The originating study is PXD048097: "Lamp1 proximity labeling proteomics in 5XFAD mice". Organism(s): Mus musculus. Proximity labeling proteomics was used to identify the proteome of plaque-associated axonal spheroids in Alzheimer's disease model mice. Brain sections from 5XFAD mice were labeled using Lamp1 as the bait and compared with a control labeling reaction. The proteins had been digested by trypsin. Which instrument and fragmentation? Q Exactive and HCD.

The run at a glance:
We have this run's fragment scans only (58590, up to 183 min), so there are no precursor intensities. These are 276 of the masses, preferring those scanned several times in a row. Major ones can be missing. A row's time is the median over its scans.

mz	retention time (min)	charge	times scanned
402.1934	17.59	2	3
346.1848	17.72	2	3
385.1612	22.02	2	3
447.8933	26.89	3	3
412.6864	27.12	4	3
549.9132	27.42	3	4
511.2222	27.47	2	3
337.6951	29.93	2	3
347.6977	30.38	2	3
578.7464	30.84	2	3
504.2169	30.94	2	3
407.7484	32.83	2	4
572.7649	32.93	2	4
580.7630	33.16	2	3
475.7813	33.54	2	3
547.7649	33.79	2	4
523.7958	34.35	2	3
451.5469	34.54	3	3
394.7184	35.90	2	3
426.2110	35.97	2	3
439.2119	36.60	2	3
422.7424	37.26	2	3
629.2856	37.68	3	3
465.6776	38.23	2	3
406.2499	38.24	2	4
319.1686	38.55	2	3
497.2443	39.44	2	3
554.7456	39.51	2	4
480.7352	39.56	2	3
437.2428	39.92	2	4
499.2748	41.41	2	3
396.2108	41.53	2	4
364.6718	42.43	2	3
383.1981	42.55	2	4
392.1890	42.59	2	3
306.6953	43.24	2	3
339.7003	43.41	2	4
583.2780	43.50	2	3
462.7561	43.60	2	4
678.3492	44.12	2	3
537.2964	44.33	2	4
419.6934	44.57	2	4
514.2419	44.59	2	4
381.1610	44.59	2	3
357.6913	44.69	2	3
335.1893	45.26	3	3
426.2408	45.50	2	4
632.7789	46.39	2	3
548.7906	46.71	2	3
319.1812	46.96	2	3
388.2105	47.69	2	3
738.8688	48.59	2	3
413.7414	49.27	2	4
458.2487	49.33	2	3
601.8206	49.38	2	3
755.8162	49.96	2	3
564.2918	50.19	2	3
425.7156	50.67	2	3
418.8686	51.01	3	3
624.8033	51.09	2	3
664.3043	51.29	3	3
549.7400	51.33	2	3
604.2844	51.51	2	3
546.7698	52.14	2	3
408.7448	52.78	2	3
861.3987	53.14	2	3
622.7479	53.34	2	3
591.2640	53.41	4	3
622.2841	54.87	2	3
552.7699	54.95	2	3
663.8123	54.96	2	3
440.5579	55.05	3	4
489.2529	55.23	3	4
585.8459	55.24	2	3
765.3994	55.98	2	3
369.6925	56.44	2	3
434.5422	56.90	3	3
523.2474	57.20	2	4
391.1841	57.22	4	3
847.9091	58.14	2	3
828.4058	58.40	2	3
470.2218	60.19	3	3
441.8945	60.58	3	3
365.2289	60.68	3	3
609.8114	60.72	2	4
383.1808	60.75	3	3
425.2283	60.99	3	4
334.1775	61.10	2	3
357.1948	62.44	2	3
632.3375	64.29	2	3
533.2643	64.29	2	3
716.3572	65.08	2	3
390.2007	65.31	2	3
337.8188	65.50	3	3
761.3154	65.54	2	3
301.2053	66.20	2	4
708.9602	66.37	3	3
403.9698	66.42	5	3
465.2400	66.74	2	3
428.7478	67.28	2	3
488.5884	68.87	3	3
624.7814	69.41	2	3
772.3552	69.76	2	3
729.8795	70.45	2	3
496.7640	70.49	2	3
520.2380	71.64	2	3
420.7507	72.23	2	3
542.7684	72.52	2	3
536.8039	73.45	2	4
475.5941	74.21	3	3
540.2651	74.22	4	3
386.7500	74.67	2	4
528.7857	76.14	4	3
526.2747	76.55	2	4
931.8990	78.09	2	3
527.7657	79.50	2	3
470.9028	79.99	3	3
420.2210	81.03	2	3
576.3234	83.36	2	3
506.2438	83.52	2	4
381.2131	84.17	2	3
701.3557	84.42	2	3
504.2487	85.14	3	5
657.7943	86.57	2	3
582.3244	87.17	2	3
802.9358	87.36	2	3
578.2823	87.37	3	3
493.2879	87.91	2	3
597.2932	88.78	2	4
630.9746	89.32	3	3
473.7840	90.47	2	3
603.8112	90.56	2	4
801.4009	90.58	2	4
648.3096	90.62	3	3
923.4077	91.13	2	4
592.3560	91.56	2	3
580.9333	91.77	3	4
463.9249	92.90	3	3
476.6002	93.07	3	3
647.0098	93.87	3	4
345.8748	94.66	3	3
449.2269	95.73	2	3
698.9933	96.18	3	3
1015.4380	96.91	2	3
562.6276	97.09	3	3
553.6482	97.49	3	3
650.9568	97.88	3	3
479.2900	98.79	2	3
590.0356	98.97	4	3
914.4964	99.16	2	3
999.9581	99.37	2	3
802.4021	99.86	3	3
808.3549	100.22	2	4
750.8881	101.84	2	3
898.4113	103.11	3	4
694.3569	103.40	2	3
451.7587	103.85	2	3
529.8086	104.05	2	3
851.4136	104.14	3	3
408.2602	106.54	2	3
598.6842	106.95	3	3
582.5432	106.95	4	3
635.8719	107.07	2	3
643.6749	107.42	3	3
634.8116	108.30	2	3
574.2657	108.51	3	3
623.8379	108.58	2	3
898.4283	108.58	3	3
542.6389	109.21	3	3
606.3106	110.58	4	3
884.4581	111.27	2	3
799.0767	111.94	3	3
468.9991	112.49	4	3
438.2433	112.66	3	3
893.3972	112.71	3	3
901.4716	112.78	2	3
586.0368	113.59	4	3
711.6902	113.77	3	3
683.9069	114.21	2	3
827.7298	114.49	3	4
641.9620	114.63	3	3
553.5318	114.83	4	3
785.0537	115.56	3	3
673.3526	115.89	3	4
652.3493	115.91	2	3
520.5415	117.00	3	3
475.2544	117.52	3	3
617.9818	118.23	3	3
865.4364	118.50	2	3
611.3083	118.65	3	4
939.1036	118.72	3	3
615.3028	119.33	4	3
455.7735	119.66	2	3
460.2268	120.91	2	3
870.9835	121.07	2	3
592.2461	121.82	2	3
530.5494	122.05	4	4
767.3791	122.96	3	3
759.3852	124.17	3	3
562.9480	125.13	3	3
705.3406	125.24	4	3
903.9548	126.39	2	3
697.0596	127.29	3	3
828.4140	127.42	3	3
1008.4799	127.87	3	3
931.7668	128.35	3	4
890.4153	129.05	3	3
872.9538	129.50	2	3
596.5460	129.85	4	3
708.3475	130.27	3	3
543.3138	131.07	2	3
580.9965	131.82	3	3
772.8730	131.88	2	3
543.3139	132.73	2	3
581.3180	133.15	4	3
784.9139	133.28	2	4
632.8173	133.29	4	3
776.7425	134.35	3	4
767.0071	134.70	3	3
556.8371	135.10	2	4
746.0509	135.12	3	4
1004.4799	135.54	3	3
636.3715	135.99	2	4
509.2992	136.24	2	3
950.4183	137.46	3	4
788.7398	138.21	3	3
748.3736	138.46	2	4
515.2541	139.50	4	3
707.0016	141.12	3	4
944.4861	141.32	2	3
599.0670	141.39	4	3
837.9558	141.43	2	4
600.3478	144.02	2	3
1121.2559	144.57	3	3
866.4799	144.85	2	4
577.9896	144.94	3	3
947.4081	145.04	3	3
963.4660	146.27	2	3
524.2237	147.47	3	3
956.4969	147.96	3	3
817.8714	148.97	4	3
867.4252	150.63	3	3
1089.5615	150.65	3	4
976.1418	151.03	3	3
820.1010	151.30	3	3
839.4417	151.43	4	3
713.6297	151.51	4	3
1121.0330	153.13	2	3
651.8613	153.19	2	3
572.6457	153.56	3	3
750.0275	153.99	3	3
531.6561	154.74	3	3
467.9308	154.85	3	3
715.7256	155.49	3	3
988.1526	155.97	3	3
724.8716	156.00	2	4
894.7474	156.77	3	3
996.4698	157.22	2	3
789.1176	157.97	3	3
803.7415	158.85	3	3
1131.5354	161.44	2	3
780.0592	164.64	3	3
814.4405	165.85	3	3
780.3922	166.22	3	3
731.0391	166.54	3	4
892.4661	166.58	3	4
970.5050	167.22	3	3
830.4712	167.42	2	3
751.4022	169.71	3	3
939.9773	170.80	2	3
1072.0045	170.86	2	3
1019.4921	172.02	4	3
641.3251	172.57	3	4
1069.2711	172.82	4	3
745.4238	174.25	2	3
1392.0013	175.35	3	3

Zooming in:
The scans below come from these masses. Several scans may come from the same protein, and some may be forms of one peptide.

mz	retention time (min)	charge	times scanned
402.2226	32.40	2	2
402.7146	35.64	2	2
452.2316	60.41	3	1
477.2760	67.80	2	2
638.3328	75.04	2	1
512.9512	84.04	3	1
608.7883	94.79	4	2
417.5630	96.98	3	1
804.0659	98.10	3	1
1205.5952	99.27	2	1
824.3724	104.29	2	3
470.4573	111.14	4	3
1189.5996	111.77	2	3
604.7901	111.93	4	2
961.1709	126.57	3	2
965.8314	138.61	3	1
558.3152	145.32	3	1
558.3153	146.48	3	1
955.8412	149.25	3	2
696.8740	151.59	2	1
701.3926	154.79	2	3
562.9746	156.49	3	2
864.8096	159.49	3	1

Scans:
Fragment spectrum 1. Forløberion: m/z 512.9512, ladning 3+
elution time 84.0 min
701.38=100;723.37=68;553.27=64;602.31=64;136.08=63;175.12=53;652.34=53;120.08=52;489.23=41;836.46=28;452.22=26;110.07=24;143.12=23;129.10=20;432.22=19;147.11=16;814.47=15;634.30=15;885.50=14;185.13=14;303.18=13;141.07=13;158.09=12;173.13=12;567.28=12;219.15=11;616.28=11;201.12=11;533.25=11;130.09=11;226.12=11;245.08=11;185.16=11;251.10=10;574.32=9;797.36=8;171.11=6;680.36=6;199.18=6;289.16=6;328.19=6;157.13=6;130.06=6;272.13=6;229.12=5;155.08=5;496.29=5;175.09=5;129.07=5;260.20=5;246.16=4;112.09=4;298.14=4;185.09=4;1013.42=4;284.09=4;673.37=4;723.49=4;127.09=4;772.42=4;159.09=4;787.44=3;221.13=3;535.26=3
Assigned peaks: 175.12 y_1, 289.16 y_2, 452.22 y_3, 553.27 y_4, 652.34 y_5, 723.37 y_6, 836.46 y_7, 489.23 b_5, 602.31 b_6, 701.38 b_7, 814.47 b_8, 885.50 b_9, 158.09 y_1-17, 272.13 y_2-17, 535.26 y_4-18, 143.12 internal AV-28, 157.13 internal IA-28, 171.11 internal AV, 173.13 internal VT-28, 185.13 internal IA, 201.12 internal VT, 229.12 internal DI, 328.19 internal DIV, 112.09 imm. R-17, 136.08 imm. Y
Putative peptide: SGK[+14.0157]SDIVIAVTYNR, probability 70% or SGKSD[+14.0157]IVIAVTYNR, probability 15%
Positional isomers that this scan does not fully resolve.
Source protein: Methylcrotonoyl-CoA carboxylase subunit alpha, mitochondrial (Mccc1, Q99MR8)

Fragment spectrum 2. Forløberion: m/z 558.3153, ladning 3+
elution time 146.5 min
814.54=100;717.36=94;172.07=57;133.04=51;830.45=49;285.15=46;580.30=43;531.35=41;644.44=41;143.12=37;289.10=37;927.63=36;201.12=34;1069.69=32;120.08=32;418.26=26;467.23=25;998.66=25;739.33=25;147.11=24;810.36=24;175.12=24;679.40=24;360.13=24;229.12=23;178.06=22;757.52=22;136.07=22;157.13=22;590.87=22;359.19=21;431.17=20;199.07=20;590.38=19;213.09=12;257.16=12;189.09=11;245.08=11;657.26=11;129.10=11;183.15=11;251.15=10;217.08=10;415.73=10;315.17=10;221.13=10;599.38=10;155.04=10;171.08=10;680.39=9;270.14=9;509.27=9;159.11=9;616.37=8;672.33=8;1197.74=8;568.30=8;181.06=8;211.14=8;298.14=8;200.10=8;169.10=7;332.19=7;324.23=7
Assigned peaks: 147.11 y_1, 418.26 y_3, 531.35 y_4, 644.44 y_5, 757.52 y_6, 814.54 y_7, 927.63 y_8, 998.66 y_9, 1069.69 y_10, 1197.74 y_11, 599.38 y_11^2, 679.40 y_12^2, 217.08 b_2, 129.10 y_1-18, 201.12 y_3-17^2, 590.38 y_11-18^2, 590.87 y_11-17^2, 199.07 b_2-18, 298.14 b_3-18, 657.26 b_6-18, 189.09 a_2, 360.13 internal C[+57.0215]QA, 431.17 internal C[+57.0215]QAA, 133.04 imm. C(cam)
Putative peptide: ESVC[+57.0215]QAALGLILK[+14.0157]EK, probability 75% or ESVC[+57.0215]QAALGLILKE[+14.0157]K, probability 15%
Positional isomers that this scan does not fully resolve.
Source protein: Methylcrotonoyl-CoA carboxylase subunit alpha, mitochondrial (Mccc1, Q99MR8)

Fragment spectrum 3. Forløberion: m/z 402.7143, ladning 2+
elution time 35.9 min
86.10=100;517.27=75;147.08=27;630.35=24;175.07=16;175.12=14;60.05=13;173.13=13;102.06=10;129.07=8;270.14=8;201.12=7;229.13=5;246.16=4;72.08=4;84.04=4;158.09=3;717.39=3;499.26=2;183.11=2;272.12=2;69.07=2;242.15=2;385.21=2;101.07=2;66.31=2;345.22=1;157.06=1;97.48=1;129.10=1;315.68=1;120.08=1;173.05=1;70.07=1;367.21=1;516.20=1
Assigned peaks: 175.12 y_1, 246.16 y_2, 345.22 y_3, 517.27 y_5, 630.35 y_6, 315.68 y_6^2, 717.39 y_7, 175.07 b_2, 158.09 y_1-17, 229.13 y_2-17, 385.21 y_4-17, 157.06 b_2-18, 270.14 b_3-18, 60.05 a_1, 147.08 a_2, 173.05 internal N[+0.9840]G, 173.13 internal SI-28, 183.11 internal SI-18, 201.12 internal SI, 272.12 internal N[+0.9840]GV, 72.08 imm. V, 86.10 imm. L/I
Putative peptide: SSIN[+0.9840]GVAR, probability 98%
Source protein: Methylcrotonoyl-CoA carboxylase subunit alpha, mitochondrial (Mccc1, Q99MR8)

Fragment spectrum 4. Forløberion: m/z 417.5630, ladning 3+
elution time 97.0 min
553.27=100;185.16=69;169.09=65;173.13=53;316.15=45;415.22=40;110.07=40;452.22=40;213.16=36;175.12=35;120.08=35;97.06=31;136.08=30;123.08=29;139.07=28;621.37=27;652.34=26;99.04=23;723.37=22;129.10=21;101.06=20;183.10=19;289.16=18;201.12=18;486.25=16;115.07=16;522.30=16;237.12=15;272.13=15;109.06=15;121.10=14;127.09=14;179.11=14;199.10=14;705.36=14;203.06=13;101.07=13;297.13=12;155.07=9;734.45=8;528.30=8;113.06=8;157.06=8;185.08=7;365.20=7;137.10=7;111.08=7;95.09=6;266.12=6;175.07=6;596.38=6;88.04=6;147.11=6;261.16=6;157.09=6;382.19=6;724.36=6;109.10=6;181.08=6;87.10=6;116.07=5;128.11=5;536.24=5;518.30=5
Assigned peaks: 175.12 y_1, 289.16 y_2, 452.22 y_3, 553.27 y_4, 652.34 y_5, 723.37 y_6, 203.06 b_2, 316.15 b_3, 415.22 b_4, 528.30 b_5, 272.13 y_2-17, 536.24 y_4-17, 705.36 y_6-18, 175.07 a_2, 88.04 imm. D, 136.08 imm. Y
Putative peptide: SDIVIAVTYNR, probability 99%
Source protein: Methylcrotonoyl-CoA carboxylase subunit alpha, mitochondrial (Mccc1, Q99MR8)

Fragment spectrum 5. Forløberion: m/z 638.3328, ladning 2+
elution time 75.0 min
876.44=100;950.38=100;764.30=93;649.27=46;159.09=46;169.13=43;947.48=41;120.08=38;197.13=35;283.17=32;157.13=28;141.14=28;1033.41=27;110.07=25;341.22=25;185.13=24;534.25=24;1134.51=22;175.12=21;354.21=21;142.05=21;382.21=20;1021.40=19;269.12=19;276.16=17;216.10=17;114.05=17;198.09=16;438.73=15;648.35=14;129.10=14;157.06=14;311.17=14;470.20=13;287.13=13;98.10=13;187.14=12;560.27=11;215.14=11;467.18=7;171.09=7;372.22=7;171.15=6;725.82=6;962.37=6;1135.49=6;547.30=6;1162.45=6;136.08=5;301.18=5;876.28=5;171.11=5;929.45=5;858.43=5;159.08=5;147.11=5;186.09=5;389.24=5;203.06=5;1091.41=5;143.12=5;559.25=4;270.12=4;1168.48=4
Assigned peaks: 147.11 y_1, 389.24 y_3, 547.30 y_5, 648.35 y_6, 876.44 y_8, 438.73 y_8^2, 947.48 y_9, 216.10 b_3, 129.10 y_1-18, 858.43 y_8-18, 198.09 b_3-18, 311.17 b_4-18, 382.21 b_5-18
Putative peptide: GGTIAPMTGTIEK, probability 99%
Source protein: Methylcrotonoyl-CoA carboxylase subunit alpha, mitochondrial (Mccc1, Q99MR8)

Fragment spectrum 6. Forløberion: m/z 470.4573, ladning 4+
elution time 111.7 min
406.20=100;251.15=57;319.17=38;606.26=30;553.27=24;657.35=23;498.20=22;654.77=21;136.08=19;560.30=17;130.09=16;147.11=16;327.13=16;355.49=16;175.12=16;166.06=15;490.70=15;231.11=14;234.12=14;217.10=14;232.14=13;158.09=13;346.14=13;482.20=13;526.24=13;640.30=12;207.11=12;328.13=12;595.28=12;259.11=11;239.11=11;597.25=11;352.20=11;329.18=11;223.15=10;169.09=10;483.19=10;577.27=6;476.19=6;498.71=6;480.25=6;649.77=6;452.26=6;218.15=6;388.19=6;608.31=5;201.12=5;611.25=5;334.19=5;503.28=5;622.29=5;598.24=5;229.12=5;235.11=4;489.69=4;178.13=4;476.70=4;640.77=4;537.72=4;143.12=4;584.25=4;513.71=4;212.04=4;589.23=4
Assigned peaks: 175.12 y_1, 232.14 y_2, 319.17 y_3, 406.20 y_4, 553.27 y_5, 640.30 y_6, 251.15 b_2, 352.20 b_3, 480.25 b_4, 498.20 b_8^2, 158.09 y_1-17, 388.19 y_4-18, 622.29 y_6-18, 334.19 b_3-18, 611.25 b_10-18^2, 654.77 b_11-18^2, 223.15 a_2, 452.26 a_4, 207.11 internal FS-28, 217.10 internal FS-18, 235.11 internal FS, 239.11 internal HT
Putative peptide: LHTQDQFSPFSFSSGR with a calcium ion in place of two protons (+37.947 Da) (unlocalised), probability 90%
Source protein: Methylcrotonoyl-CoA carboxylase subunit alpha, mitochondrial (Mccc1, Q99MR8)

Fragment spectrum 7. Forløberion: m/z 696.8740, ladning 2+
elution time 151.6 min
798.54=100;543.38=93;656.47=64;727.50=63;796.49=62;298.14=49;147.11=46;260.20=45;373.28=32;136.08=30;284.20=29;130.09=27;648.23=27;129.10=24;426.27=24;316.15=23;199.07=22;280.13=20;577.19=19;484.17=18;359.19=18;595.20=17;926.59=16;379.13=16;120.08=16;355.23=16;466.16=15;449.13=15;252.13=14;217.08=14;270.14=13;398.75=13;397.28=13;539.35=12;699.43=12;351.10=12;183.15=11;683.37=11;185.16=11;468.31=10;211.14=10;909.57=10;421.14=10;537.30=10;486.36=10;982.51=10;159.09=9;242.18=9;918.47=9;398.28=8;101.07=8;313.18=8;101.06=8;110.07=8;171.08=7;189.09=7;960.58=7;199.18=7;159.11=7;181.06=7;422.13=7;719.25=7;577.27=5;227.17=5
Assigned peaks: 147.11 y_1, 260.20 y_2, 373.28 y_3, 486.36 y_4, 543.38 y_5, 656.47 y_6, 727.50 y_7, 798.54 y_8, 926.59 y_9, 217.08 b_2, 316.15 b_3, 595.20 b_5, 129.10 y_1-18, 130.09 y_1-17, 242.18 y_2-18, 909.57 y_9-17, 199.07 b_2-18, 298.14 b_3-18, 449.13 b_4-18, 577.19 b_5-18, 648.23 b_6-18, 189.09 a_2, 199.18 internal LI-28, 227.17 internal LI, 284.20 internal LGL, 313.18 internal AALG, 351.10 internal C[+47.9847]QA, 355.23 internal ALGL, 379.13 internal VC[+47.9847]Q, 397.28 internal LGLI, 422.13 internal C[+47.9847]QAA, 466.16 internal SVC[+47.9847]Q, 101.07 imm. Q
Putative peptide: ESVC[+47.9847]QAALGLILK, probability 90%
Source protein: Methylcrotonoyl-CoA carboxylase subunit alpha, mitochondrial (Mccc1, Q99MR8)

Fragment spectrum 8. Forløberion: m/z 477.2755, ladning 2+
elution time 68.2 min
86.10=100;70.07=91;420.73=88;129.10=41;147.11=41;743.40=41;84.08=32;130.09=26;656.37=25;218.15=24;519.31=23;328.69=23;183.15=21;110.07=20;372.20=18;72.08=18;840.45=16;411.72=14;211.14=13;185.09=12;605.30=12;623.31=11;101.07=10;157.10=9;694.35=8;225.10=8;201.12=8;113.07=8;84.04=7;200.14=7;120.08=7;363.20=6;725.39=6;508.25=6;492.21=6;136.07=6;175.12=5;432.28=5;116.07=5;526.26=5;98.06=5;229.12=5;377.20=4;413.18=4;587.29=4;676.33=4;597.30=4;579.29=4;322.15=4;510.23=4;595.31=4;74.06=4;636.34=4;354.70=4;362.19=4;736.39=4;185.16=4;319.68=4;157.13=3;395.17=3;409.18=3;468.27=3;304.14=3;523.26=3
Assigned peaks: 147.11 y_1, 218.15 y_2, 432.28 y_4, 519.31 y_5, 656.37 y_6, 328.69 y_6^2, 743.40 y_7, 372.20 y_7^2, 840.45 y_8, 420.73 y_8^2, 211.14 b_2, 623.31 b_6, 736.39 b_7, 129.10 y_1-18, 130.09 y_1-17, 200.14 y_2-18, 201.12 y_2-17, 319.68 y_6-18^2, 725.39 y_7-18, 363.20 y_7-18^2, 411.72 y_8-18^2, 605.30 b_6-18, 183.15 a_2, 595.31 a_6, 468.27 precursor-18^2, 157.10 internal PS-28, 185.09 internal PS, 225.10 internal SH, 304.14 internal PSH-18, 322.15 internal PSH, 409.18 internal PSHS, 413.18 internal SHST, 510.23 internal PSHST, 70.07 imm. P, 74.06 imm. T, 84.08 imm. K-17, 86.10 imm. L/I, 110.07 imm. H
Putative peptide: LPSHSTIAK, probability 99%
Source protein: Methylcrotonoyl-CoA carboxylase subunit alpha, mitochondrial (Mccc1, Q99MR8)

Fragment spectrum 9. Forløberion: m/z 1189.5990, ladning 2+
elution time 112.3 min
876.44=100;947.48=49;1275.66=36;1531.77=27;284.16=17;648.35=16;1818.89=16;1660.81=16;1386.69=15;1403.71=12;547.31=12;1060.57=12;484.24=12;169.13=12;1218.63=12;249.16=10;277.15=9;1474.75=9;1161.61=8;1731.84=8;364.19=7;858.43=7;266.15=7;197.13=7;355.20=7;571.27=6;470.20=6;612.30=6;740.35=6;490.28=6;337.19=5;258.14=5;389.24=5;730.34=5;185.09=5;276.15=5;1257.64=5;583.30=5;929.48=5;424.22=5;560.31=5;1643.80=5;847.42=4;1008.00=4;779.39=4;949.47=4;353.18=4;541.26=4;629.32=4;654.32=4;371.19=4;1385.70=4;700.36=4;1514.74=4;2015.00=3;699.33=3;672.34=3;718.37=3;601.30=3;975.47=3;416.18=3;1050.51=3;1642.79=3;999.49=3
Relative to scan 5, this peptide measures about 1102.53 Da heavier. Recurring here: that scan's y_3, y_5, y_6, y_8 and y_9.
Assigned peaks: 276.15 y_2, 389.24 y_3, 490.28 y_4, 547.31 y_5, 648.35 y_6, 779.39 y_7, 876.44 y_8, 947.48 y_9, 1060.57 y_10, 1161.61 y_11, 1218.63 y_12, 1275.66 y_13, 1403.71 y_14, 1474.75 y_15, 1531.77 y_16, 1660.81 y_17, 1731.84 y_18, 1818.89 y_19, 2015.00 y_21, 1008.00 y_21^2, 277.15 b_2, 364.19 b_3, 560.31 b_5, 718.37 b_7, 847.42 b_8, 975.47 b_10, 258.14 y_2-18, 858.43 y_8-18, 929.48 y_9-18, 1257.64 y_13-18, 1385.70 y_14-18, 1386.69 y_14-17, 1514.74 y_16-17, 1642.79 y_17-18, 999.49 y_21-17^2, 629.32 b_6-18, 700.36 b_7-18, 249.16 a_2, 169.13 internal PV-28, 185.09 internal SP, 197.13 internal PV, 266.15 internal SPV-18, 284.16 internal SPV, 355.20 internal PVSA, 371.19 internal SPVS, 484.24 internal PVSAE, 541.26 internal PVSAEG, 601.30 internal PMTGTI
Putative peptide: YLSPVSAEGAQGGTIAPMTGTIEK, probability 99%
Source protein: Methylcrotonoyl-CoA carboxylase subunit alpha, mitochondrial (Mccc1, Q99MR8)

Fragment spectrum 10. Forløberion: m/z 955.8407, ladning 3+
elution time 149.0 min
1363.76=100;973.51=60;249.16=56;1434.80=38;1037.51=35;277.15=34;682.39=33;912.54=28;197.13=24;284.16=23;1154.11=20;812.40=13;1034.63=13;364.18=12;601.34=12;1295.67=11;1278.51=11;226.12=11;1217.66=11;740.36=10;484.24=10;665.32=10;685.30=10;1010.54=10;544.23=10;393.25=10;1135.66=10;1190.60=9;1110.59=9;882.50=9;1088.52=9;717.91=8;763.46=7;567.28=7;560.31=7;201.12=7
Assigned peaks: 393.25 y_3, 197.13 y_3^2, 763.46 y_6, 1034.63 y_9, 1135.66 y_10, 1363.76 y_12, 682.39 y_12^2, 1434.80 y_13, 717.91 y_13^2, 277.15 b_2, 364.18 b_3, 560.31 b_5, 249.16 a_2, 201.12 internal LS, 284.16 internal SPV, 484.24 internal PVSAE
Putative peptide: YLSPVSAEGAQGGTIAPMTGTIEK[+14.0157]VFVK, probability 35% or YLSPVSAEGAQGGTIAPMTGTIE[+14.0157]KVFVK, probability 5%
Positional isomers that this scan does not fully resolve.
Source protein: Methylcrotonoyl-CoA carboxylase subunit alpha, mitochondrial (Mccc1, Q99MR8), if the peptide is right

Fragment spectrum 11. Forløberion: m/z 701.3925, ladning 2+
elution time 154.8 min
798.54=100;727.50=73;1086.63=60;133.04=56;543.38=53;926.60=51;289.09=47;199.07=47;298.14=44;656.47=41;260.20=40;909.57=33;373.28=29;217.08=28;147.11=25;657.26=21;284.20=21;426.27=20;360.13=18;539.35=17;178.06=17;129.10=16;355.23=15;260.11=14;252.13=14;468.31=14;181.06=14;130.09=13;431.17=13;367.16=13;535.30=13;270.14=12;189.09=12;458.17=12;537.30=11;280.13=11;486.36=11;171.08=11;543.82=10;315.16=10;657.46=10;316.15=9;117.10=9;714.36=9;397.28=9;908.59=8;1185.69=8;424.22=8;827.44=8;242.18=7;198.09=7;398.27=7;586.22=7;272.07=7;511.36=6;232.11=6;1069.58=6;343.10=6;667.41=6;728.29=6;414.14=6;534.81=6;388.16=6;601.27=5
Against scan 7, this peptide measures about 9.04 Da heavier. The peaks in common include scan 7's y_2, y_3, y_4, y_5, y_6, y_7, y_8 and y_9.
Assigned peaks: 147.11 y_1, 260.20 y_2, 373.28 y_3, 486.36 y_4, 543.38 y_5, 656.47 y_6, 727.50 y_7, 798.54 y_8, 926.60 y_9, 1086.63 y_10, 543.82 y_10^2, 1185.69 y_11, 217.08 b_2, 316.15 b_3, 129.10 y_1-18, 130.09 y_1-17, 242.18 y_2-18, 909.57 y_9-17, 535.30 y_10-17^2, 199.07 b_2-18, 298.14 b_3-18, 458.17 b_4-18, 586.22 b_5-18, 657.26 b_6-18, 728.29 b_7-18, 189.09 a_2, 232.11 internal VC[+57.0215]-28, 260.11 internal VC[+57.0215], 284.20 internal LGL, 289.09 internal C[+57.0215]Q, 355.23 internal ALGL, 360.13 internal C[+57.0215]QA, 388.16 internal VC[+57.0215]Q, 397.28 internal LGLI, 431.17 internal C[+57.0215]QAA, 133.04 imm. C(cam)
Putative peptide: ESVC[+57.0215]QAALGLILK, probability 99%
Source protein: Methylcrotonoyl-CoA carboxylase subunit alpha, mitochondrial (Mccc1, Q99MR8)

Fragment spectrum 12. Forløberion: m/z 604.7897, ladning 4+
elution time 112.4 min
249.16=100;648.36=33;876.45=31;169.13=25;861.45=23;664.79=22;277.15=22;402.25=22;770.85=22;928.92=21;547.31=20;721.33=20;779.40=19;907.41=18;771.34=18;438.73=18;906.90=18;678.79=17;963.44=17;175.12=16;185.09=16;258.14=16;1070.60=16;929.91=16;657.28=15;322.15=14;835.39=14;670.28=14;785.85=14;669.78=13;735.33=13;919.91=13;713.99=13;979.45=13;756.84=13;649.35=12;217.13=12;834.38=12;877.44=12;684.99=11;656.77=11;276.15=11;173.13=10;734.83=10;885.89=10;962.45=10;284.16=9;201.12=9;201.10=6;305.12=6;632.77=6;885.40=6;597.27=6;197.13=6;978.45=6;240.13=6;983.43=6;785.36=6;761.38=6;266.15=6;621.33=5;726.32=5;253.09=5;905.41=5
Assigned peaks: -
Putative peptide: unidentified

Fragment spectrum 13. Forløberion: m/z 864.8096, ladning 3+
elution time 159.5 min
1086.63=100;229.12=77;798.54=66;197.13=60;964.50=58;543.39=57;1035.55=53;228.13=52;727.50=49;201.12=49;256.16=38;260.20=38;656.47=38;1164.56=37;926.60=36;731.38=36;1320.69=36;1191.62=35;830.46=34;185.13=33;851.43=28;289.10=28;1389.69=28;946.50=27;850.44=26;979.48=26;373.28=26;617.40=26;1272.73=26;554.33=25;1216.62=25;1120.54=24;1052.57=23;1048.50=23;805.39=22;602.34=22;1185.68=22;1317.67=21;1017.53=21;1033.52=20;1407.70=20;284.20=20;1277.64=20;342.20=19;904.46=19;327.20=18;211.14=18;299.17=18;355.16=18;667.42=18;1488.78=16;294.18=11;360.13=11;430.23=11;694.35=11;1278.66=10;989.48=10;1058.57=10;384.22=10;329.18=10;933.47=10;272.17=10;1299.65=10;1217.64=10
Relative to scan 11, the neutral mass is about 1190.64 Da heavier. Shared peaks include scan 11's y_3, y_5, y_6, y_7, y_8, y_9, y_10 and y_11. Shifted by that mass: that scan's b_2 to 1407.70 (b_13 here).
Assigned peaks: 260.20 y_2, 373.28 y_3, 543.39 y_5, 656.47 y_6, 727.50 y_7, 798.54 y_8, 926.60 y_9, 1086.63 y_10, 1185.68 y_11, 1272.73 y_12, 229.12 b_2, 342.20 b_3, 851.43 b_8, 964.50 b_9, 1035.55 b_10, 1191.62 b_11, 1320.69 b_12, 1407.70 b_13, 933.47 b_17^2, 946.50 b_9-18, 1017.53 b_10-18, 1389.69 b_13-18, 1488.78 b_14-18, 201.12 a_2, 185.13 internal IA, 211.14 internal LP, 228.13 internal AK[+27.9949], 256.16 internal AAL, 284.20 internal LGL, 289.10 internal C[+57.0215]Q, 360.13 internal C[+57.0215]QA, 384.22 internal QAAL
Putative peptide: DLLPSHSTIAK[+27.9949]ESVC[+57.0215]QAALGLILK, probability 90%
Source protein: Methylcrotonoyl-CoA carboxylase subunit alpha, mitochondrial (Mccc1, Q99MR8)

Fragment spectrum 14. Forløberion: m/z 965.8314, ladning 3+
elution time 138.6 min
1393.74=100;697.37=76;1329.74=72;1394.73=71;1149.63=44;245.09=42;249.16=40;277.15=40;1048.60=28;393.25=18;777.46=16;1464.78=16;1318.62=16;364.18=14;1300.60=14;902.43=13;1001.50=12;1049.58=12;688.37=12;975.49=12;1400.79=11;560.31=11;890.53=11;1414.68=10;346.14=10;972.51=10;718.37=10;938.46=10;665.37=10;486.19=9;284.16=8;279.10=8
Assigned peaks: 393.25 y_3, 777.46 y_6, 890.53 y_7, 1048.60 y_9, 1149.63 y_10, 1393.74 y_12, 697.37 y_12^2, 1464.78 y_13, 277.15 b_2, 364.18 b_3, 560.31 b_5, 718.37 b_7, 975.49 b_10, 1318.62 b_14, 1329.74 y_12-64, 665.37 y_12-64^2, 688.37 y_12-18^2, 1300.60 b_14-18, 1414.68 b_15-17, 249.16 a_2, 245.09 internal PM[+15.9949], 284.16 internal SPV, 346.14 internal PM[+15.9949]T
Putative peptide: YLSPVSAEGAQGGTIAPM[+15.9949]TGTIEK[+27.9949]VFVK, probability 40%
Source protein: Methylcrotonoyl-CoA carboxylase subunit alpha, mitochondrial (Mccc1, Q99MR8), if the peptide is right

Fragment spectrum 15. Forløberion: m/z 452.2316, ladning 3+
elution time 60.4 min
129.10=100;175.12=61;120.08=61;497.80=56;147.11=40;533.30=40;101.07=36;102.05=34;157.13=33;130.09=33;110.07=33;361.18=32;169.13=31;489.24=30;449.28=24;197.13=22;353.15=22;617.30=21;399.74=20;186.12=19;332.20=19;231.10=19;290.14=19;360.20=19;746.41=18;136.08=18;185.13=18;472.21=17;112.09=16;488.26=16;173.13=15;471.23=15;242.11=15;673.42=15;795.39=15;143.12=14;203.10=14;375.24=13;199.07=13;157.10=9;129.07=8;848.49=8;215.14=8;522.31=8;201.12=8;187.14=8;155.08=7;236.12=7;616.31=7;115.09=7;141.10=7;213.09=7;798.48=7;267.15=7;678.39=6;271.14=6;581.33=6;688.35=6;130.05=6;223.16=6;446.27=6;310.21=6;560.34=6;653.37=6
Assigned peaks: 175.12 y_1, 290.14 y_2, 361.18 y_3, 489.24 y_4, 617.30 y_6, 375.24 b_3, 522.31 b_4, 795.39 b_7, 471.23 y_4-18, 472.21 y_4-17, 271.14 internal AQA, 101.07 imm. Q, 102.05 imm. E, 112.09 imm. R-17, 120.08 imm. F
Putative peptide: KVFFSEGAQAN[+0.9840]R, probability 98%
Source protein: Methylcrotonoyl-CoA carboxylase subunit alpha, mitochondrial (Mccc1, Q99MR8)

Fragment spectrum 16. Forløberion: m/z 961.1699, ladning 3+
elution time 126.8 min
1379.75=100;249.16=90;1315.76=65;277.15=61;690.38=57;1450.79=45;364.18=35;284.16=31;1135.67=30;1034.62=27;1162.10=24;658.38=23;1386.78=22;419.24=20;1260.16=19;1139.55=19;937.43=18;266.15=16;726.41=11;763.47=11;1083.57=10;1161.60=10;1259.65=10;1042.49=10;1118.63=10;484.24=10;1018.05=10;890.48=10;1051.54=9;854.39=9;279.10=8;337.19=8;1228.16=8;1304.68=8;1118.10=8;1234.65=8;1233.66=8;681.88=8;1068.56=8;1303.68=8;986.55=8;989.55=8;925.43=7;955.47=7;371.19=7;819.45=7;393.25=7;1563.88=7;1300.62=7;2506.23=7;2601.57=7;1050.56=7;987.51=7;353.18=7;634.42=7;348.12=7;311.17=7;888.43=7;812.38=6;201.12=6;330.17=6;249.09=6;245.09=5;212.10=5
Compared with scan 9, this peptide measures about 503.30 Da heavier. Recurring here: that scan's b_2 and b_3. Shifted by that mass, divided by the ion's charge: scan 9's y_8 to 1379.75 (y_12 here), y_9 to 1450.79 (y_13 here), y_10 to 1563.88 (y_14 here), y_21^2 to 1259.65 (y_25^2 here).
Assigned peaks: 393.25 y_3, 634.42 y_5, 763.47 y_6, 1034.62 y_9, 1135.67 y_10, 1379.75 y_12, 690.38 y_12^2, 1450.79 y_13, 1563.88 y_14, 989.55 y_19^2, 1018.05 y_20^2, 1118.10 y_22^2, 1161.60 y_23^2, 1259.65 y_25^2, 277.15 b_2, 364.18 b_3, 1118.63 y_10-17, 1315.76 y_12-64, 658.38 y_12-64^2, 1300.62 b_14-18, 249.16 a_2, 201.12 internal LS, 245.09 internal PM[+15.9949], 249.09 internal M[+15.9949]T, 266.15 internal SPV-18, 284.16 internal SPV, 371.19 internal SPVS, 484.24 internal PVSAE, 1162.10 y_23^2 M+1, 1260.16 y_25^2 M+1
Putative peptide: YLSPVSAEGAQGGTIAPM[+15.9949]TGTIEK[+14.0157]VFVK, probability 85%
Source protein: Methylcrotonoyl-CoA carboxylase subunit alpha, mitochondrial (Mccc1, Q99MR8)

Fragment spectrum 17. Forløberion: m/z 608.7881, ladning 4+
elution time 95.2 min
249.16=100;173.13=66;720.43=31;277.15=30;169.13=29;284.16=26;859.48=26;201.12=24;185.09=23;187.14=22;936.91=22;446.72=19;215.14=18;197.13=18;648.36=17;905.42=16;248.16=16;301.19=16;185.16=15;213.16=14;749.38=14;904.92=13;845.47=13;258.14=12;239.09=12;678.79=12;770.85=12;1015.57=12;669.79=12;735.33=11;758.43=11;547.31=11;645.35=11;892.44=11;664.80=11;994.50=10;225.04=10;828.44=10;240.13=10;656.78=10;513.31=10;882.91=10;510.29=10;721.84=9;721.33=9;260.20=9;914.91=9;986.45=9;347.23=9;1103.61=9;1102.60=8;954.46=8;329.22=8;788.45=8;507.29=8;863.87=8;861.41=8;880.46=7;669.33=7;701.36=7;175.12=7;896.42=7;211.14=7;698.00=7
Assigned peaks: 547.31 y_5, 648.36 y_6, 892.44 y_8, 446.72 y_8^2, 936.91 y_19^2, 986.45 y_20^2, 277.15 b_2, 258.14 y_2-18, 828.44 y_8-64, 701.36 y_14-18^2, 904.92 y_19-64^2, 954.46 y_20-64^2, 249.16 a_2, 284.16 internal SPV, 905.42 y_19-64^2 M+1
Putative peptide: YLSPVSAEGAQGGTIAPM[+15.9949]TGTIEK with a calcium ion in place of two protons (+37.947 Da) (unlocalised), probability 40%
Source protein: Methylcrotonoyl-CoA carboxylase subunit alpha, mitochondrial (Mccc1, Q99MR8), if the peptide is right

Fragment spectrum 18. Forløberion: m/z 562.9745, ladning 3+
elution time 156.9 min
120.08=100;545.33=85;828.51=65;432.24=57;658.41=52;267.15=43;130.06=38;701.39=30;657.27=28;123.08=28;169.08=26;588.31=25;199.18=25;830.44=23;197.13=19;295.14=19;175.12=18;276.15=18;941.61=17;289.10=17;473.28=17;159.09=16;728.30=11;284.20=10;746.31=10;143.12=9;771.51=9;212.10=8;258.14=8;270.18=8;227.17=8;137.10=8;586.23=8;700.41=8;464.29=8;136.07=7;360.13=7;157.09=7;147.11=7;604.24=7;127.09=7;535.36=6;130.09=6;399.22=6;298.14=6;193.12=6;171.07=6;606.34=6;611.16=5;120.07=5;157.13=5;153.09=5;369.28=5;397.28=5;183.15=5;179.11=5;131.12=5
Relative to scan 11, this peptide measures about 285.13 Da heavier. The peaks in common include that scan's y_1. Shifted by that mass: scan 11's y_2 to 545.33 (y_4 here), y_3 to 658.41 (y_5 here), y_4 to 771.51 (y_6 here), y_5 to 828.51 (y_7 here), y_6 to 941.61 (y_8 here).
Assigned peaks: 147.11 y_1, 276.15 y_2, 432.24 y_3, 545.33 y_4, 658.41 y_5, 771.51 y_6, 828.51 y_7, 941.61 y_8, 604.24 b_5, 746.31 b_7, 130.09 y_1-17, 258.14 y_2-18, 298.14 b_3-18, 586.23 b_5-18, 657.27 b_6-18, 728.30 b_7-18, 284.20 internal LGL, 360.13 internal C[+57.0215]QA, 397.28 internal LGLI, 399.22 internal LK[+27.9949]E
Putative peptide: ESVC[+57.0215]QAALGLILK[+27.9949]EK, probability 90%
Source protein: Methylcrotonoyl-CoA carboxylase subunit alpha, mitochondrial (Mccc1, Q99MR8)

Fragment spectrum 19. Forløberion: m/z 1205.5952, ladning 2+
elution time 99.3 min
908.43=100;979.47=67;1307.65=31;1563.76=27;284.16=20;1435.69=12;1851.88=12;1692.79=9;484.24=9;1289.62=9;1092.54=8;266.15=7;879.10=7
Assigned peaks: 908.43 y_8, 979.47 y_9, 1092.54 y_10, 1307.65 y_13, 1435.69 y_14, 1563.76 y_16, 1692.79 y_17, 1289.62 y_13-18, 266.15 internal SPV-18, 284.16 internal SPV, 484.24 internal PVSAE
Putative peptide: YLSPVSAEGAQGGTIAP[+15.9949]M[+15.9949]TGTIEK, probability 35%
Source protein: Methylcrotonoyl-CoA carboxylase subunit alpha, mitochondrial (Mccc1, Q99MR8), if the peptide is right

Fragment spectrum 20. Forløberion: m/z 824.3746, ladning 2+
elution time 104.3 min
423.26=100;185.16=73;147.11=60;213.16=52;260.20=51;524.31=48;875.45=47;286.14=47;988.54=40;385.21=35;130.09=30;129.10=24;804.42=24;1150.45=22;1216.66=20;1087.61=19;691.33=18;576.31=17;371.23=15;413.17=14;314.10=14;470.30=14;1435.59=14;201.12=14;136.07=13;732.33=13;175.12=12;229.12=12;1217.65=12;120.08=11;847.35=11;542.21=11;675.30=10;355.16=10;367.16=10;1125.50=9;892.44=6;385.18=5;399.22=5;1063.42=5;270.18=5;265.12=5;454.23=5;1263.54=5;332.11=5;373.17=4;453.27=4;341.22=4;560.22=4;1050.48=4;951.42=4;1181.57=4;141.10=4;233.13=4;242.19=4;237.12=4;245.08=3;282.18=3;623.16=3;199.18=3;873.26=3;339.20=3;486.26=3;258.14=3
Assigned peaks: 147.11 y_1, 260.20 y_2, 423.26 y_3, 524.31 y_4, 675.30 y_5, 732.33 y_6, 847.35 y_7, 1063.42 y_9, 1150.45 y_10, 1263.54 y_11, 1435.59 y_13, 213.16 b_2, 270.18 b_3, 385.21 b_4, 129.10 y_1-18, 130.09 y_1-17, 185.16 a_2, 242.19 a_3, 201.12 internal LS, 229.12 internal DL, 237.12 internal TY-28, 245.08 internal ED, 265.12 internal TY, 286.14 internal LGD, 314.10 internal SED-18, 332.11 internal SED, 373.17 internal GDLS, 399.22 internal LGDL, 136.07 imm. Y
Putative peptide: VLGDLSSEDGC[+47.9847]TYLK, probability 90%
Source protein: Methylcrotonoyl-CoA carboxylase subunit alpha, mitochondrial (Mccc1, Q99MR8)

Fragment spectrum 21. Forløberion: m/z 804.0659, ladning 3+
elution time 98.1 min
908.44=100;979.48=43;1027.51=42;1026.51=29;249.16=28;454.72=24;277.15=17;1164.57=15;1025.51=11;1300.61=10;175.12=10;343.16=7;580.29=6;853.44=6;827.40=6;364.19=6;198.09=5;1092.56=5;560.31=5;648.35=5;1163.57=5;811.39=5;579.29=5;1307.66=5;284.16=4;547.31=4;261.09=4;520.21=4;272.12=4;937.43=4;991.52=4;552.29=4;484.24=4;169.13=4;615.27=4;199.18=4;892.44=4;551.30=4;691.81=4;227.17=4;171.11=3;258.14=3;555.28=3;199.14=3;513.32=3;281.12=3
Assigned peaks: 547.31 y_5, 648.35 y_6, 811.39 y_7, 908.44 y_8, 454.72 y_8^2, 979.48 y_9, 1092.56 y_10, 1307.66 y_13, 277.15 b_2, 364.19 b_3, 560.31 b_5, 258.14 y_2-18, 1300.61 b_14-18, 249.16 a_2, 261.09 internal PM[+31.9898], 284.16 internal SPV, 484.24 internal PVSAE, 520.21 internal PM[+31.9898]TGT
Putative peptide: YLSPVSAEGAQGGTIAPM[+31.9898]TGTIEK, probability 40%
Source protein: Methylcrotonoyl-CoA carboxylase subunit alpha, mitochondrial (Mccc1, Q99MR8), if the peptide is right

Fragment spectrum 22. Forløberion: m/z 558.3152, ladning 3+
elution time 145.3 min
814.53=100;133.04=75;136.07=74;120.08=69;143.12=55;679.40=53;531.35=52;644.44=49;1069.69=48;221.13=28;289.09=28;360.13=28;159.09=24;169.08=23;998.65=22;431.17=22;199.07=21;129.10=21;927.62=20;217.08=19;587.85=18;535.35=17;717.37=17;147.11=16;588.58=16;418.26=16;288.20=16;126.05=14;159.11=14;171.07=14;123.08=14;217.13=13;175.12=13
Relative to scan 18, the neutral mass is about 13.98 Da lighter. Shared peaks include scan 18's y_1. Moved by the same mass: that scan's y_3 to 418.26, y_4 to 531.35, y_5 to 644.44, y_7 to 814.53, y_8 to 927.62.
Assigned peaks: 147.11 y_1, 418.26 y_3, 531.35 y_4, 644.44 y_5, 814.53 y_7, 927.62 y_8, 998.65 y_9, 1069.69 y_10, 535.35 y_10^2, 679.40 y_12^2, 217.08 b_2, 129.10 y_1-18, 199.07 b_2-18, 289.09 internal C[+57.0215]Q, 360.13 internal C[+57.0215]QA, 431.17 internal C[+57.0215]QAA, 133.04 imm. C(cam)
Putative peptide: ESVC[+57.0215]QAALGLILK[+14.0157]EK, probability 75% or ESVC[+57.0215]QAALGLILKE[+14.0157]K, probability 15%
Positional isomers that this scan does not fully resolve.
Source protein: Methylcrotonoyl-CoA carboxylase subunit alpha, mitochondrial (Mccc1, Q99MR8)

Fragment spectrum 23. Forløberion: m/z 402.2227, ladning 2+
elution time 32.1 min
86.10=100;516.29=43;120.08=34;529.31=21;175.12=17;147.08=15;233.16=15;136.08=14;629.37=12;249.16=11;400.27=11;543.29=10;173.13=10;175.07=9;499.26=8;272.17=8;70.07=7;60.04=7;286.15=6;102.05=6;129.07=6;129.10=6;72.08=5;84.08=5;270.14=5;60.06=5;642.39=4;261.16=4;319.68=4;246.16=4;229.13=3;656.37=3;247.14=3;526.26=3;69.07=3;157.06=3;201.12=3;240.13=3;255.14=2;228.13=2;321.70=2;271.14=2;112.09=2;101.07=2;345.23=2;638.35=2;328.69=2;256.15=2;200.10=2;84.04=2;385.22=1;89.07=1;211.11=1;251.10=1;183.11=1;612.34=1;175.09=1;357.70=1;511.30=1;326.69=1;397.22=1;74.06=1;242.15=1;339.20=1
Against scan 3, the neutral mass is about 0.98 Da lighter. The peaks in common include scan 3's b_2, y_1, y_2 and y_3. Moved by the same mass: that scan's y_5 to 516.29, y_6 to 629.37.
Assigned peaks: 175.12 y_1, 246.16 y_2, 345.23 y_3, 516.29 y_5, 629.37 y_6, 175.07 b_2, 229.13 y_2-17, 385.22 y_4-17, 499.26 y_5-17, 612.34 y_6-17, 157.06 b_2-18, 270.14 b_3-18, 60.04 a_1, 147.08 a_2, 173.13 internal SI-28, 183.11 internal SI-18, 201.12 internal SI, 228.13 internal IN, 271.14 internal NGV, 72.08 imm. V, 86.10 imm. L/I, 112.09 imm. R-17
Putative peptide: SSINGVAR, probability 99%
Source protein: Methylcrotonoyl-CoA carboxylase subunit alpha, mitochondrial (Mccc1, Q99MR8)

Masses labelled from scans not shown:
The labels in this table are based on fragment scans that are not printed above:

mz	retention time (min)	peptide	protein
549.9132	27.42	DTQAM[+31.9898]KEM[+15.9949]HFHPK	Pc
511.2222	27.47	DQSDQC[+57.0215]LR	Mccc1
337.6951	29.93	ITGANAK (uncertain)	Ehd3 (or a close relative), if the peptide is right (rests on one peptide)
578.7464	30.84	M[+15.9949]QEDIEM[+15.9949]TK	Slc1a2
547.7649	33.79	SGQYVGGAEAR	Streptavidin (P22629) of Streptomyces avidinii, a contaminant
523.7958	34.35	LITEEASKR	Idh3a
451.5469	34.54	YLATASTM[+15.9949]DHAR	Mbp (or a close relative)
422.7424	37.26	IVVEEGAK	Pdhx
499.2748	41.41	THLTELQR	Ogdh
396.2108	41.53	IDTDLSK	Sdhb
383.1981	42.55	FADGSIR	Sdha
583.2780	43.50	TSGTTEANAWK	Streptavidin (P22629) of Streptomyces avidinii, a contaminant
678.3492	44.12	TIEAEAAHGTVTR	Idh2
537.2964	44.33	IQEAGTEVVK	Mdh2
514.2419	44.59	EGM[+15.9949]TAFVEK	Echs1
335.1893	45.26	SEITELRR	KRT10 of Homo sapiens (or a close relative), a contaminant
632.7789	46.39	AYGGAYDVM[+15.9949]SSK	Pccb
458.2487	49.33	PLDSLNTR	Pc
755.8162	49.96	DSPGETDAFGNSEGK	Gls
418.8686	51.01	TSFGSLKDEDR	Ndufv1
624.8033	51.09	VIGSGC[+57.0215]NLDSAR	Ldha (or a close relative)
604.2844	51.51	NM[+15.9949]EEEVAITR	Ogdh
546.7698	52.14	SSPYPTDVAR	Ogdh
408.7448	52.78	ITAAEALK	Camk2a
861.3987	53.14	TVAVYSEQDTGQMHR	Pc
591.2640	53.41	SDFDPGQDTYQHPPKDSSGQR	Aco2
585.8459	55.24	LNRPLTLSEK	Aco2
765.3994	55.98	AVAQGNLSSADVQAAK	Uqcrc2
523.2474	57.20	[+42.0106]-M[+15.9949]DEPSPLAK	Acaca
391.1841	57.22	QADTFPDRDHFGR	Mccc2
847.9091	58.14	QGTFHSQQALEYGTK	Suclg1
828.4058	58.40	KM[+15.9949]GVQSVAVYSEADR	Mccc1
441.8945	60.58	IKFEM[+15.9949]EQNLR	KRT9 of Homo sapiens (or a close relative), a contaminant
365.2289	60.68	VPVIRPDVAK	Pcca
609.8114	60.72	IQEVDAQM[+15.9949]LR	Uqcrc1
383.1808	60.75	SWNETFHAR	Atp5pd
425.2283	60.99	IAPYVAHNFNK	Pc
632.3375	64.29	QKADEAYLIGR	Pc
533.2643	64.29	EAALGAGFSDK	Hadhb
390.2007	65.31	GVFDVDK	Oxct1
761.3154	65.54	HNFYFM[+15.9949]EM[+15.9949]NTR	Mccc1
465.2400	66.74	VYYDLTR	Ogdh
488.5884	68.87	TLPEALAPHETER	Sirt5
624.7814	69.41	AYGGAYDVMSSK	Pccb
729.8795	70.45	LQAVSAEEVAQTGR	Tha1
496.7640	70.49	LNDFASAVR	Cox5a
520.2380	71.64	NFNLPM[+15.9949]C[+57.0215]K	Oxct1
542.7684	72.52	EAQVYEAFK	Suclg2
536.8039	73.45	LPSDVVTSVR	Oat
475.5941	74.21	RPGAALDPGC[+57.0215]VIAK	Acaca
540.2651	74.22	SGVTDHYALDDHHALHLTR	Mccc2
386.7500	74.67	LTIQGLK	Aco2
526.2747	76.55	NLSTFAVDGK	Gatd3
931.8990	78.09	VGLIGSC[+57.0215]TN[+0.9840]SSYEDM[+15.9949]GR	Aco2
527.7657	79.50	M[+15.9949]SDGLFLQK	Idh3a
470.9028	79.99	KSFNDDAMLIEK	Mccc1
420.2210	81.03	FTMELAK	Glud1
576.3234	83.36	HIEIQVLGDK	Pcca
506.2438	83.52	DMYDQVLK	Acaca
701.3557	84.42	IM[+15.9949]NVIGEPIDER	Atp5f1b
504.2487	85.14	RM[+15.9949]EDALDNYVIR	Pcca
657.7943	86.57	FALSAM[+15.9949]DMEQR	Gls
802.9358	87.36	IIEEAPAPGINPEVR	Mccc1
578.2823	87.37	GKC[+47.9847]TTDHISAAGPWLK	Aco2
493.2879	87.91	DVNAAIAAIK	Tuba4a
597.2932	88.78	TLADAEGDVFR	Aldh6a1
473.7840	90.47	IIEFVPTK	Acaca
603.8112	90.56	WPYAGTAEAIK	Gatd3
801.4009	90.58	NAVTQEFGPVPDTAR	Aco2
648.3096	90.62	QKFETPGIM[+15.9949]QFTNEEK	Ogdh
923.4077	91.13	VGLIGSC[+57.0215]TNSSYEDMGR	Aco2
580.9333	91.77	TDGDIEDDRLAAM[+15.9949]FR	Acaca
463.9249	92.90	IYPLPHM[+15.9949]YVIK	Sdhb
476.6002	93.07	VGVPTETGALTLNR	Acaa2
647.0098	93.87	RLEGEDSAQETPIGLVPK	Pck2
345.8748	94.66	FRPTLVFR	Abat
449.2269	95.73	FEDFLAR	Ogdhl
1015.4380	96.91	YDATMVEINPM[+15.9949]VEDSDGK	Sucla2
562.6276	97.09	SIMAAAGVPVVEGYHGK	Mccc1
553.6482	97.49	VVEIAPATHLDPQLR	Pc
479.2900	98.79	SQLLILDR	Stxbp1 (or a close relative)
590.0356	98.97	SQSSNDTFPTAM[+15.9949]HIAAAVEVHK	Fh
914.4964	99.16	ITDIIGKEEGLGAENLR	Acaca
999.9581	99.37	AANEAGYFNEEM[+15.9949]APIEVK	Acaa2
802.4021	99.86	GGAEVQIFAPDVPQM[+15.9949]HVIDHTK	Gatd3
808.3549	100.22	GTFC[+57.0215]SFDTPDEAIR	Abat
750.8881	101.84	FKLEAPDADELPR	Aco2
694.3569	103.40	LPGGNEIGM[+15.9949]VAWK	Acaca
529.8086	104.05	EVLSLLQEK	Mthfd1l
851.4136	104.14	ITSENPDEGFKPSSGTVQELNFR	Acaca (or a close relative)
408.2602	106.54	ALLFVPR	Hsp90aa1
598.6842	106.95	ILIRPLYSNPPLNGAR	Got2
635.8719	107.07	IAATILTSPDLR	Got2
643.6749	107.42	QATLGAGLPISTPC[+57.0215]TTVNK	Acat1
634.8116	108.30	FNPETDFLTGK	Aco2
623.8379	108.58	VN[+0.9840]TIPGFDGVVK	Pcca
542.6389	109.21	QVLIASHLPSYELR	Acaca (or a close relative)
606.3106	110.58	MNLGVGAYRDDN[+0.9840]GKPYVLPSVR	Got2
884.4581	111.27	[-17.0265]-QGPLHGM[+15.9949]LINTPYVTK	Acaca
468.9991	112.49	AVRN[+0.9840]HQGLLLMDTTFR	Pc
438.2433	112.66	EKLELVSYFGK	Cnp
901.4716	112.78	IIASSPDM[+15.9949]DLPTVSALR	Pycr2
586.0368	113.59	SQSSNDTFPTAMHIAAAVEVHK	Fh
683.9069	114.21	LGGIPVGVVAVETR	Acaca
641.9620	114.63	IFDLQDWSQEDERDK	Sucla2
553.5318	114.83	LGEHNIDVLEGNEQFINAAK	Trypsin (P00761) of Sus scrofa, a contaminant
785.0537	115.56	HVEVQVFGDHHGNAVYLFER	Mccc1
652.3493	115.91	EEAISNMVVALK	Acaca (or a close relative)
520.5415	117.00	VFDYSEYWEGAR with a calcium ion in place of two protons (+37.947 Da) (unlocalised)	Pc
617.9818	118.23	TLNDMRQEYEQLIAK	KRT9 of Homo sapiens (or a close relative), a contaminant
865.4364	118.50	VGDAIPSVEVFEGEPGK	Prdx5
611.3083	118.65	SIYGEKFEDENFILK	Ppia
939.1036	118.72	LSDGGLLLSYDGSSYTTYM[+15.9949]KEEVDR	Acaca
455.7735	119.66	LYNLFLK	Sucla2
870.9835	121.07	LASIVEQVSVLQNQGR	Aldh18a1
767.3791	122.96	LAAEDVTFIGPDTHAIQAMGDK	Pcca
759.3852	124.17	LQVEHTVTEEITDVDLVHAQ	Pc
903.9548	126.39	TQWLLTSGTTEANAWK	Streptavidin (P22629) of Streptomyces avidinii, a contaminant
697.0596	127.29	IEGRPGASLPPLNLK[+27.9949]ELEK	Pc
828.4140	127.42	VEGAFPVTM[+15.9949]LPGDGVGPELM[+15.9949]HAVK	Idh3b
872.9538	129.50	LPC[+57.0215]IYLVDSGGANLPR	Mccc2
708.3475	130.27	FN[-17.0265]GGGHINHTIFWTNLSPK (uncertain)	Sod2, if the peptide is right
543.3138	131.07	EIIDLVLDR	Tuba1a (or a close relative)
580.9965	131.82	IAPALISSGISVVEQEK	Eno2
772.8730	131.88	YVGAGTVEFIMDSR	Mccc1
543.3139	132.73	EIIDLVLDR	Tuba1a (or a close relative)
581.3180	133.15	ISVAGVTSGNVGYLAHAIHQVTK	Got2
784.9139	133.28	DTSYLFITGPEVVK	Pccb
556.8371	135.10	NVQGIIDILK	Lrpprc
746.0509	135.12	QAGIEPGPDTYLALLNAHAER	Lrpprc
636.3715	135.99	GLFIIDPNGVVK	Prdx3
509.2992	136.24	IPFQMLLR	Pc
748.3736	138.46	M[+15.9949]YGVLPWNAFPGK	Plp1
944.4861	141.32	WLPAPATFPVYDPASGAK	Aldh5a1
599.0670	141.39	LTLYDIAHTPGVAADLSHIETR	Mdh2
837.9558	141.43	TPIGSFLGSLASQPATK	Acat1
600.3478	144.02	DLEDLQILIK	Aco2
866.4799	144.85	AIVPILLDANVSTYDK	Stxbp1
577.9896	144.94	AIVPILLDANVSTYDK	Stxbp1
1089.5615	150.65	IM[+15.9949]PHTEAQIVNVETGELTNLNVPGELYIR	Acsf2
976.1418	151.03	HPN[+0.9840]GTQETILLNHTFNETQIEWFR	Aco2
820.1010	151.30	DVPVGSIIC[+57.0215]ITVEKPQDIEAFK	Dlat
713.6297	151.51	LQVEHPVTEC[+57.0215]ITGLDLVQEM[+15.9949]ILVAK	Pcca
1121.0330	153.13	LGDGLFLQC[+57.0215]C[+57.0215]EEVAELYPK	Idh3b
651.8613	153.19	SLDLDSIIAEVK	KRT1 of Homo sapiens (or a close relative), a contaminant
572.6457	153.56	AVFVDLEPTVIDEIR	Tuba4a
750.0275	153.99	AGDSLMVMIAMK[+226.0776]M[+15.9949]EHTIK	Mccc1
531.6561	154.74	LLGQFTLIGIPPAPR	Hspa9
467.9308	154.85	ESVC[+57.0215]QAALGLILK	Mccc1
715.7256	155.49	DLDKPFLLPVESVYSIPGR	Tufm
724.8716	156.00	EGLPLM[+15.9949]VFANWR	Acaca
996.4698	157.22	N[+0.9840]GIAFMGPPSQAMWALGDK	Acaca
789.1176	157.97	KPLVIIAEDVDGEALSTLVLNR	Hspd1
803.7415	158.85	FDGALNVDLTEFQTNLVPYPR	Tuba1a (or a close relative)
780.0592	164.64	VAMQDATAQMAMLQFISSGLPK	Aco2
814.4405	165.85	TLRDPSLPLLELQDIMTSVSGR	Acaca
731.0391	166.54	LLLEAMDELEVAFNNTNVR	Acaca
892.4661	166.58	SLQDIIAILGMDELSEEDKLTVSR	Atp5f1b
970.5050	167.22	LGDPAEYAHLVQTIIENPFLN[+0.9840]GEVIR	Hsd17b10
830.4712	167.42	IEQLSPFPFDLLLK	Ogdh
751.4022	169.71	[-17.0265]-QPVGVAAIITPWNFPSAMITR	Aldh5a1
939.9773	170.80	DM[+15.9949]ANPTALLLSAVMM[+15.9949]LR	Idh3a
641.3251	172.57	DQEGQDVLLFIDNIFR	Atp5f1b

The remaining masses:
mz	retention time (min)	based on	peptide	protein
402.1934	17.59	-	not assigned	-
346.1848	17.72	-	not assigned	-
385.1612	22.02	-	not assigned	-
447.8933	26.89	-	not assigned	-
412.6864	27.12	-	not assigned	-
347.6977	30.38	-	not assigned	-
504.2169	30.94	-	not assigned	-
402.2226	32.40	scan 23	SSINGVAR	Mccc1
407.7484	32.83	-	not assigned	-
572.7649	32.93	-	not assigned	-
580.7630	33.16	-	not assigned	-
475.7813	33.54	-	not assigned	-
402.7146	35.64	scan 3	SSIN[+0.9840]GVAR	Mccc1
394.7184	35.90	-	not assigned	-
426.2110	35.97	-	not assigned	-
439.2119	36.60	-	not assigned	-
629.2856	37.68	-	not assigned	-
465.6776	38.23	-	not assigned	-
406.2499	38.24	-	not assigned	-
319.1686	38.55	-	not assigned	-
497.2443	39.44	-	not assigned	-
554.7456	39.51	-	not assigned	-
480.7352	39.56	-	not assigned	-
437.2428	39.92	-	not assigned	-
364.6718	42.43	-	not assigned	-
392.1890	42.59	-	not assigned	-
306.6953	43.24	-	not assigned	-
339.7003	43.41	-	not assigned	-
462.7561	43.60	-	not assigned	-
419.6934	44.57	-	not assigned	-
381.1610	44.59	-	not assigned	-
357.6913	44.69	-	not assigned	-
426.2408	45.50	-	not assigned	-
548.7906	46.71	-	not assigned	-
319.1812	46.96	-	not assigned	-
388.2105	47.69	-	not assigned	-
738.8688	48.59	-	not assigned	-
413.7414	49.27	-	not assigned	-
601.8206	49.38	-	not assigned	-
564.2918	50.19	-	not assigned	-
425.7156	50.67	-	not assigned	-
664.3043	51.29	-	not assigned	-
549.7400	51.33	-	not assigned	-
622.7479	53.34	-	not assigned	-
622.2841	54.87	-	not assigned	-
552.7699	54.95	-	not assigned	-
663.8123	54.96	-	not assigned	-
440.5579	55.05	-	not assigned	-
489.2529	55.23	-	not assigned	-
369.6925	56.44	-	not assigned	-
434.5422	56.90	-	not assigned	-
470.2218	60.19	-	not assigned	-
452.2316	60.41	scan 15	KVFFSEGAQAN[+0.9840]R	Mccc1
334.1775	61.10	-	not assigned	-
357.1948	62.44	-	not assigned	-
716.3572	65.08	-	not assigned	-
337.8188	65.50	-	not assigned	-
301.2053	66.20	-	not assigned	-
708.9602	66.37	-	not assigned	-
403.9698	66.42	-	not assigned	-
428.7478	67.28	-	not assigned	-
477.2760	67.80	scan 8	LPSHSTIAK	Mccc1
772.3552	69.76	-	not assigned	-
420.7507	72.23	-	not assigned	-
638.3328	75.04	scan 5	GGTIAPMTGTIEK	Mccc1
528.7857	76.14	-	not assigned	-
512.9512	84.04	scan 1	SGK[+14.0157]SDIVIAVTYNR (site uncertain)	Mccc1
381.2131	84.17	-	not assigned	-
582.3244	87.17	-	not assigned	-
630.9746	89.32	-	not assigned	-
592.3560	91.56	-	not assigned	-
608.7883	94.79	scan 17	YLSPVSAEGAQGGTIAPM[+15.9949]TGTIEK, carrying a calcium ion in place of two protons (+37.947 Da) at an undetermined site (only a guess)	Mccc1, if the peptide is right
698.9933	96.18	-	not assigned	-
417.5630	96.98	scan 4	SDIVIAVTYNR	Mccc1
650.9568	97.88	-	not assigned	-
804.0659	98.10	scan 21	YLSPVSAEGAQGGTIAPM[+31.9898]TGTIEK (only a guess)	Mccc1, if the peptide is right
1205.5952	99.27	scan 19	YLSPVSAEGAQGGTIAP[+15.9949]M[+15.9949]TGTIEK (only a guess)	Mccc1, if the peptide is right
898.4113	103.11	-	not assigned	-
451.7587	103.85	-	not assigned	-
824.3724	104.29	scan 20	VLGDLSSEDGC[+47.9847]TYLK	Mccc1
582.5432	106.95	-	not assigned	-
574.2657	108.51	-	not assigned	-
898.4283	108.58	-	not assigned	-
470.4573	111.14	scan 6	LHTQDQFSPFSFSSGR with a calcium ion in place of two protons (+37.947 Da); the site is not settled	Mccc1
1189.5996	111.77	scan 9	YLSPVSAEGAQGGTIAPMTGTIEK	Mccc1
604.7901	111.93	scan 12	not assigned	-
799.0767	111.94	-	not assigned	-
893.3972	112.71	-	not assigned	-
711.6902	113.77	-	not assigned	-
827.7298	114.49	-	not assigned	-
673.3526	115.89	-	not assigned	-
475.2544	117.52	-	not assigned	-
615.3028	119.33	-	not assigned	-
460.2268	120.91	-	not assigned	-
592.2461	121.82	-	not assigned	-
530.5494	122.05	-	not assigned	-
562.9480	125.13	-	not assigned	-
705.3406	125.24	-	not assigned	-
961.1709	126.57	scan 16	YLSPVSAEGAQGGTIAPM[+15.9949]TGTIEK[+14.0157]VFVK	Mccc1
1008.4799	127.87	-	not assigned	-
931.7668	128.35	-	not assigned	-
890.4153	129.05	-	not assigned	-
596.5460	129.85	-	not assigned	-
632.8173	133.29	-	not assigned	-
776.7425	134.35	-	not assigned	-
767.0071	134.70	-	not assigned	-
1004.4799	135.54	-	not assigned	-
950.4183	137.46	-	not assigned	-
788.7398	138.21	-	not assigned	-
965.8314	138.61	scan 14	YLSPVSAEGAQGGTIAPM[+15.9949]TGTIEK[+27.9949]VFVK (only a guess)	Mccc1, if the peptide is right
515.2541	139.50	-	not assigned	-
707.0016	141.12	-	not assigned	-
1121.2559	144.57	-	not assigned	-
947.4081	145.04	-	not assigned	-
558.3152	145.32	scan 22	ESVC[+57.0215]QAALGLILK[+14.0157]EK (site uncertain)	Mccc1
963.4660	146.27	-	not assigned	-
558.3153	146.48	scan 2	ESVC[+57.0215]QAALGLILK[+14.0157]EK (site uncertain)	Mccc1
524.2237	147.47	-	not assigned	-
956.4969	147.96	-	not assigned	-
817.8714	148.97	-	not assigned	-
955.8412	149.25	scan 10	YLSPVSAEGAQGGTIAPMTGTIEK[+14.0157]VFVK (only a guess)	Mccc1, if the peptide is right
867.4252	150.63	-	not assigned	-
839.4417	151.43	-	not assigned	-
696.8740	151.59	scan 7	ESVC[+47.9847]QAALGLILK	Mccc1
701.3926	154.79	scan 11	ESVC[+57.0215]QAALGLILK	Mccc1
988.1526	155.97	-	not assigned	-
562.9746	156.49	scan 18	ESVC[+57.0215]QAALGLILK[+27.9949]EK	Mccc1
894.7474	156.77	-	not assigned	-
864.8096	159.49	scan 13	DLLPSHSTIAK[+27.9949]ESVC[+57.0215]QAALGLILK	Mccc1
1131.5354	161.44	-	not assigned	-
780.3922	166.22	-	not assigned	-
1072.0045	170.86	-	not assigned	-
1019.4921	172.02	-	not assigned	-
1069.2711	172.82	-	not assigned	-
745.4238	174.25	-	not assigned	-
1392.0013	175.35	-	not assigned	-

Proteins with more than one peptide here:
- Scans 1, 2, 3, 4, 5, 6, 7, 8, 9, 11, 13, 15, 16, 18, 20, 22 and 23: 13 peptides of Methylcrotonoyl-CoA carboxylase subunit alpha, mitochondrial (Mccc1, Q99MR8). These scans cover residues 491-516, 524-539, 553-566, 581-603, 632-659 and 692-703 of its 717 residues. Scans 10, 14, 17, 19 and 21 may belong here too.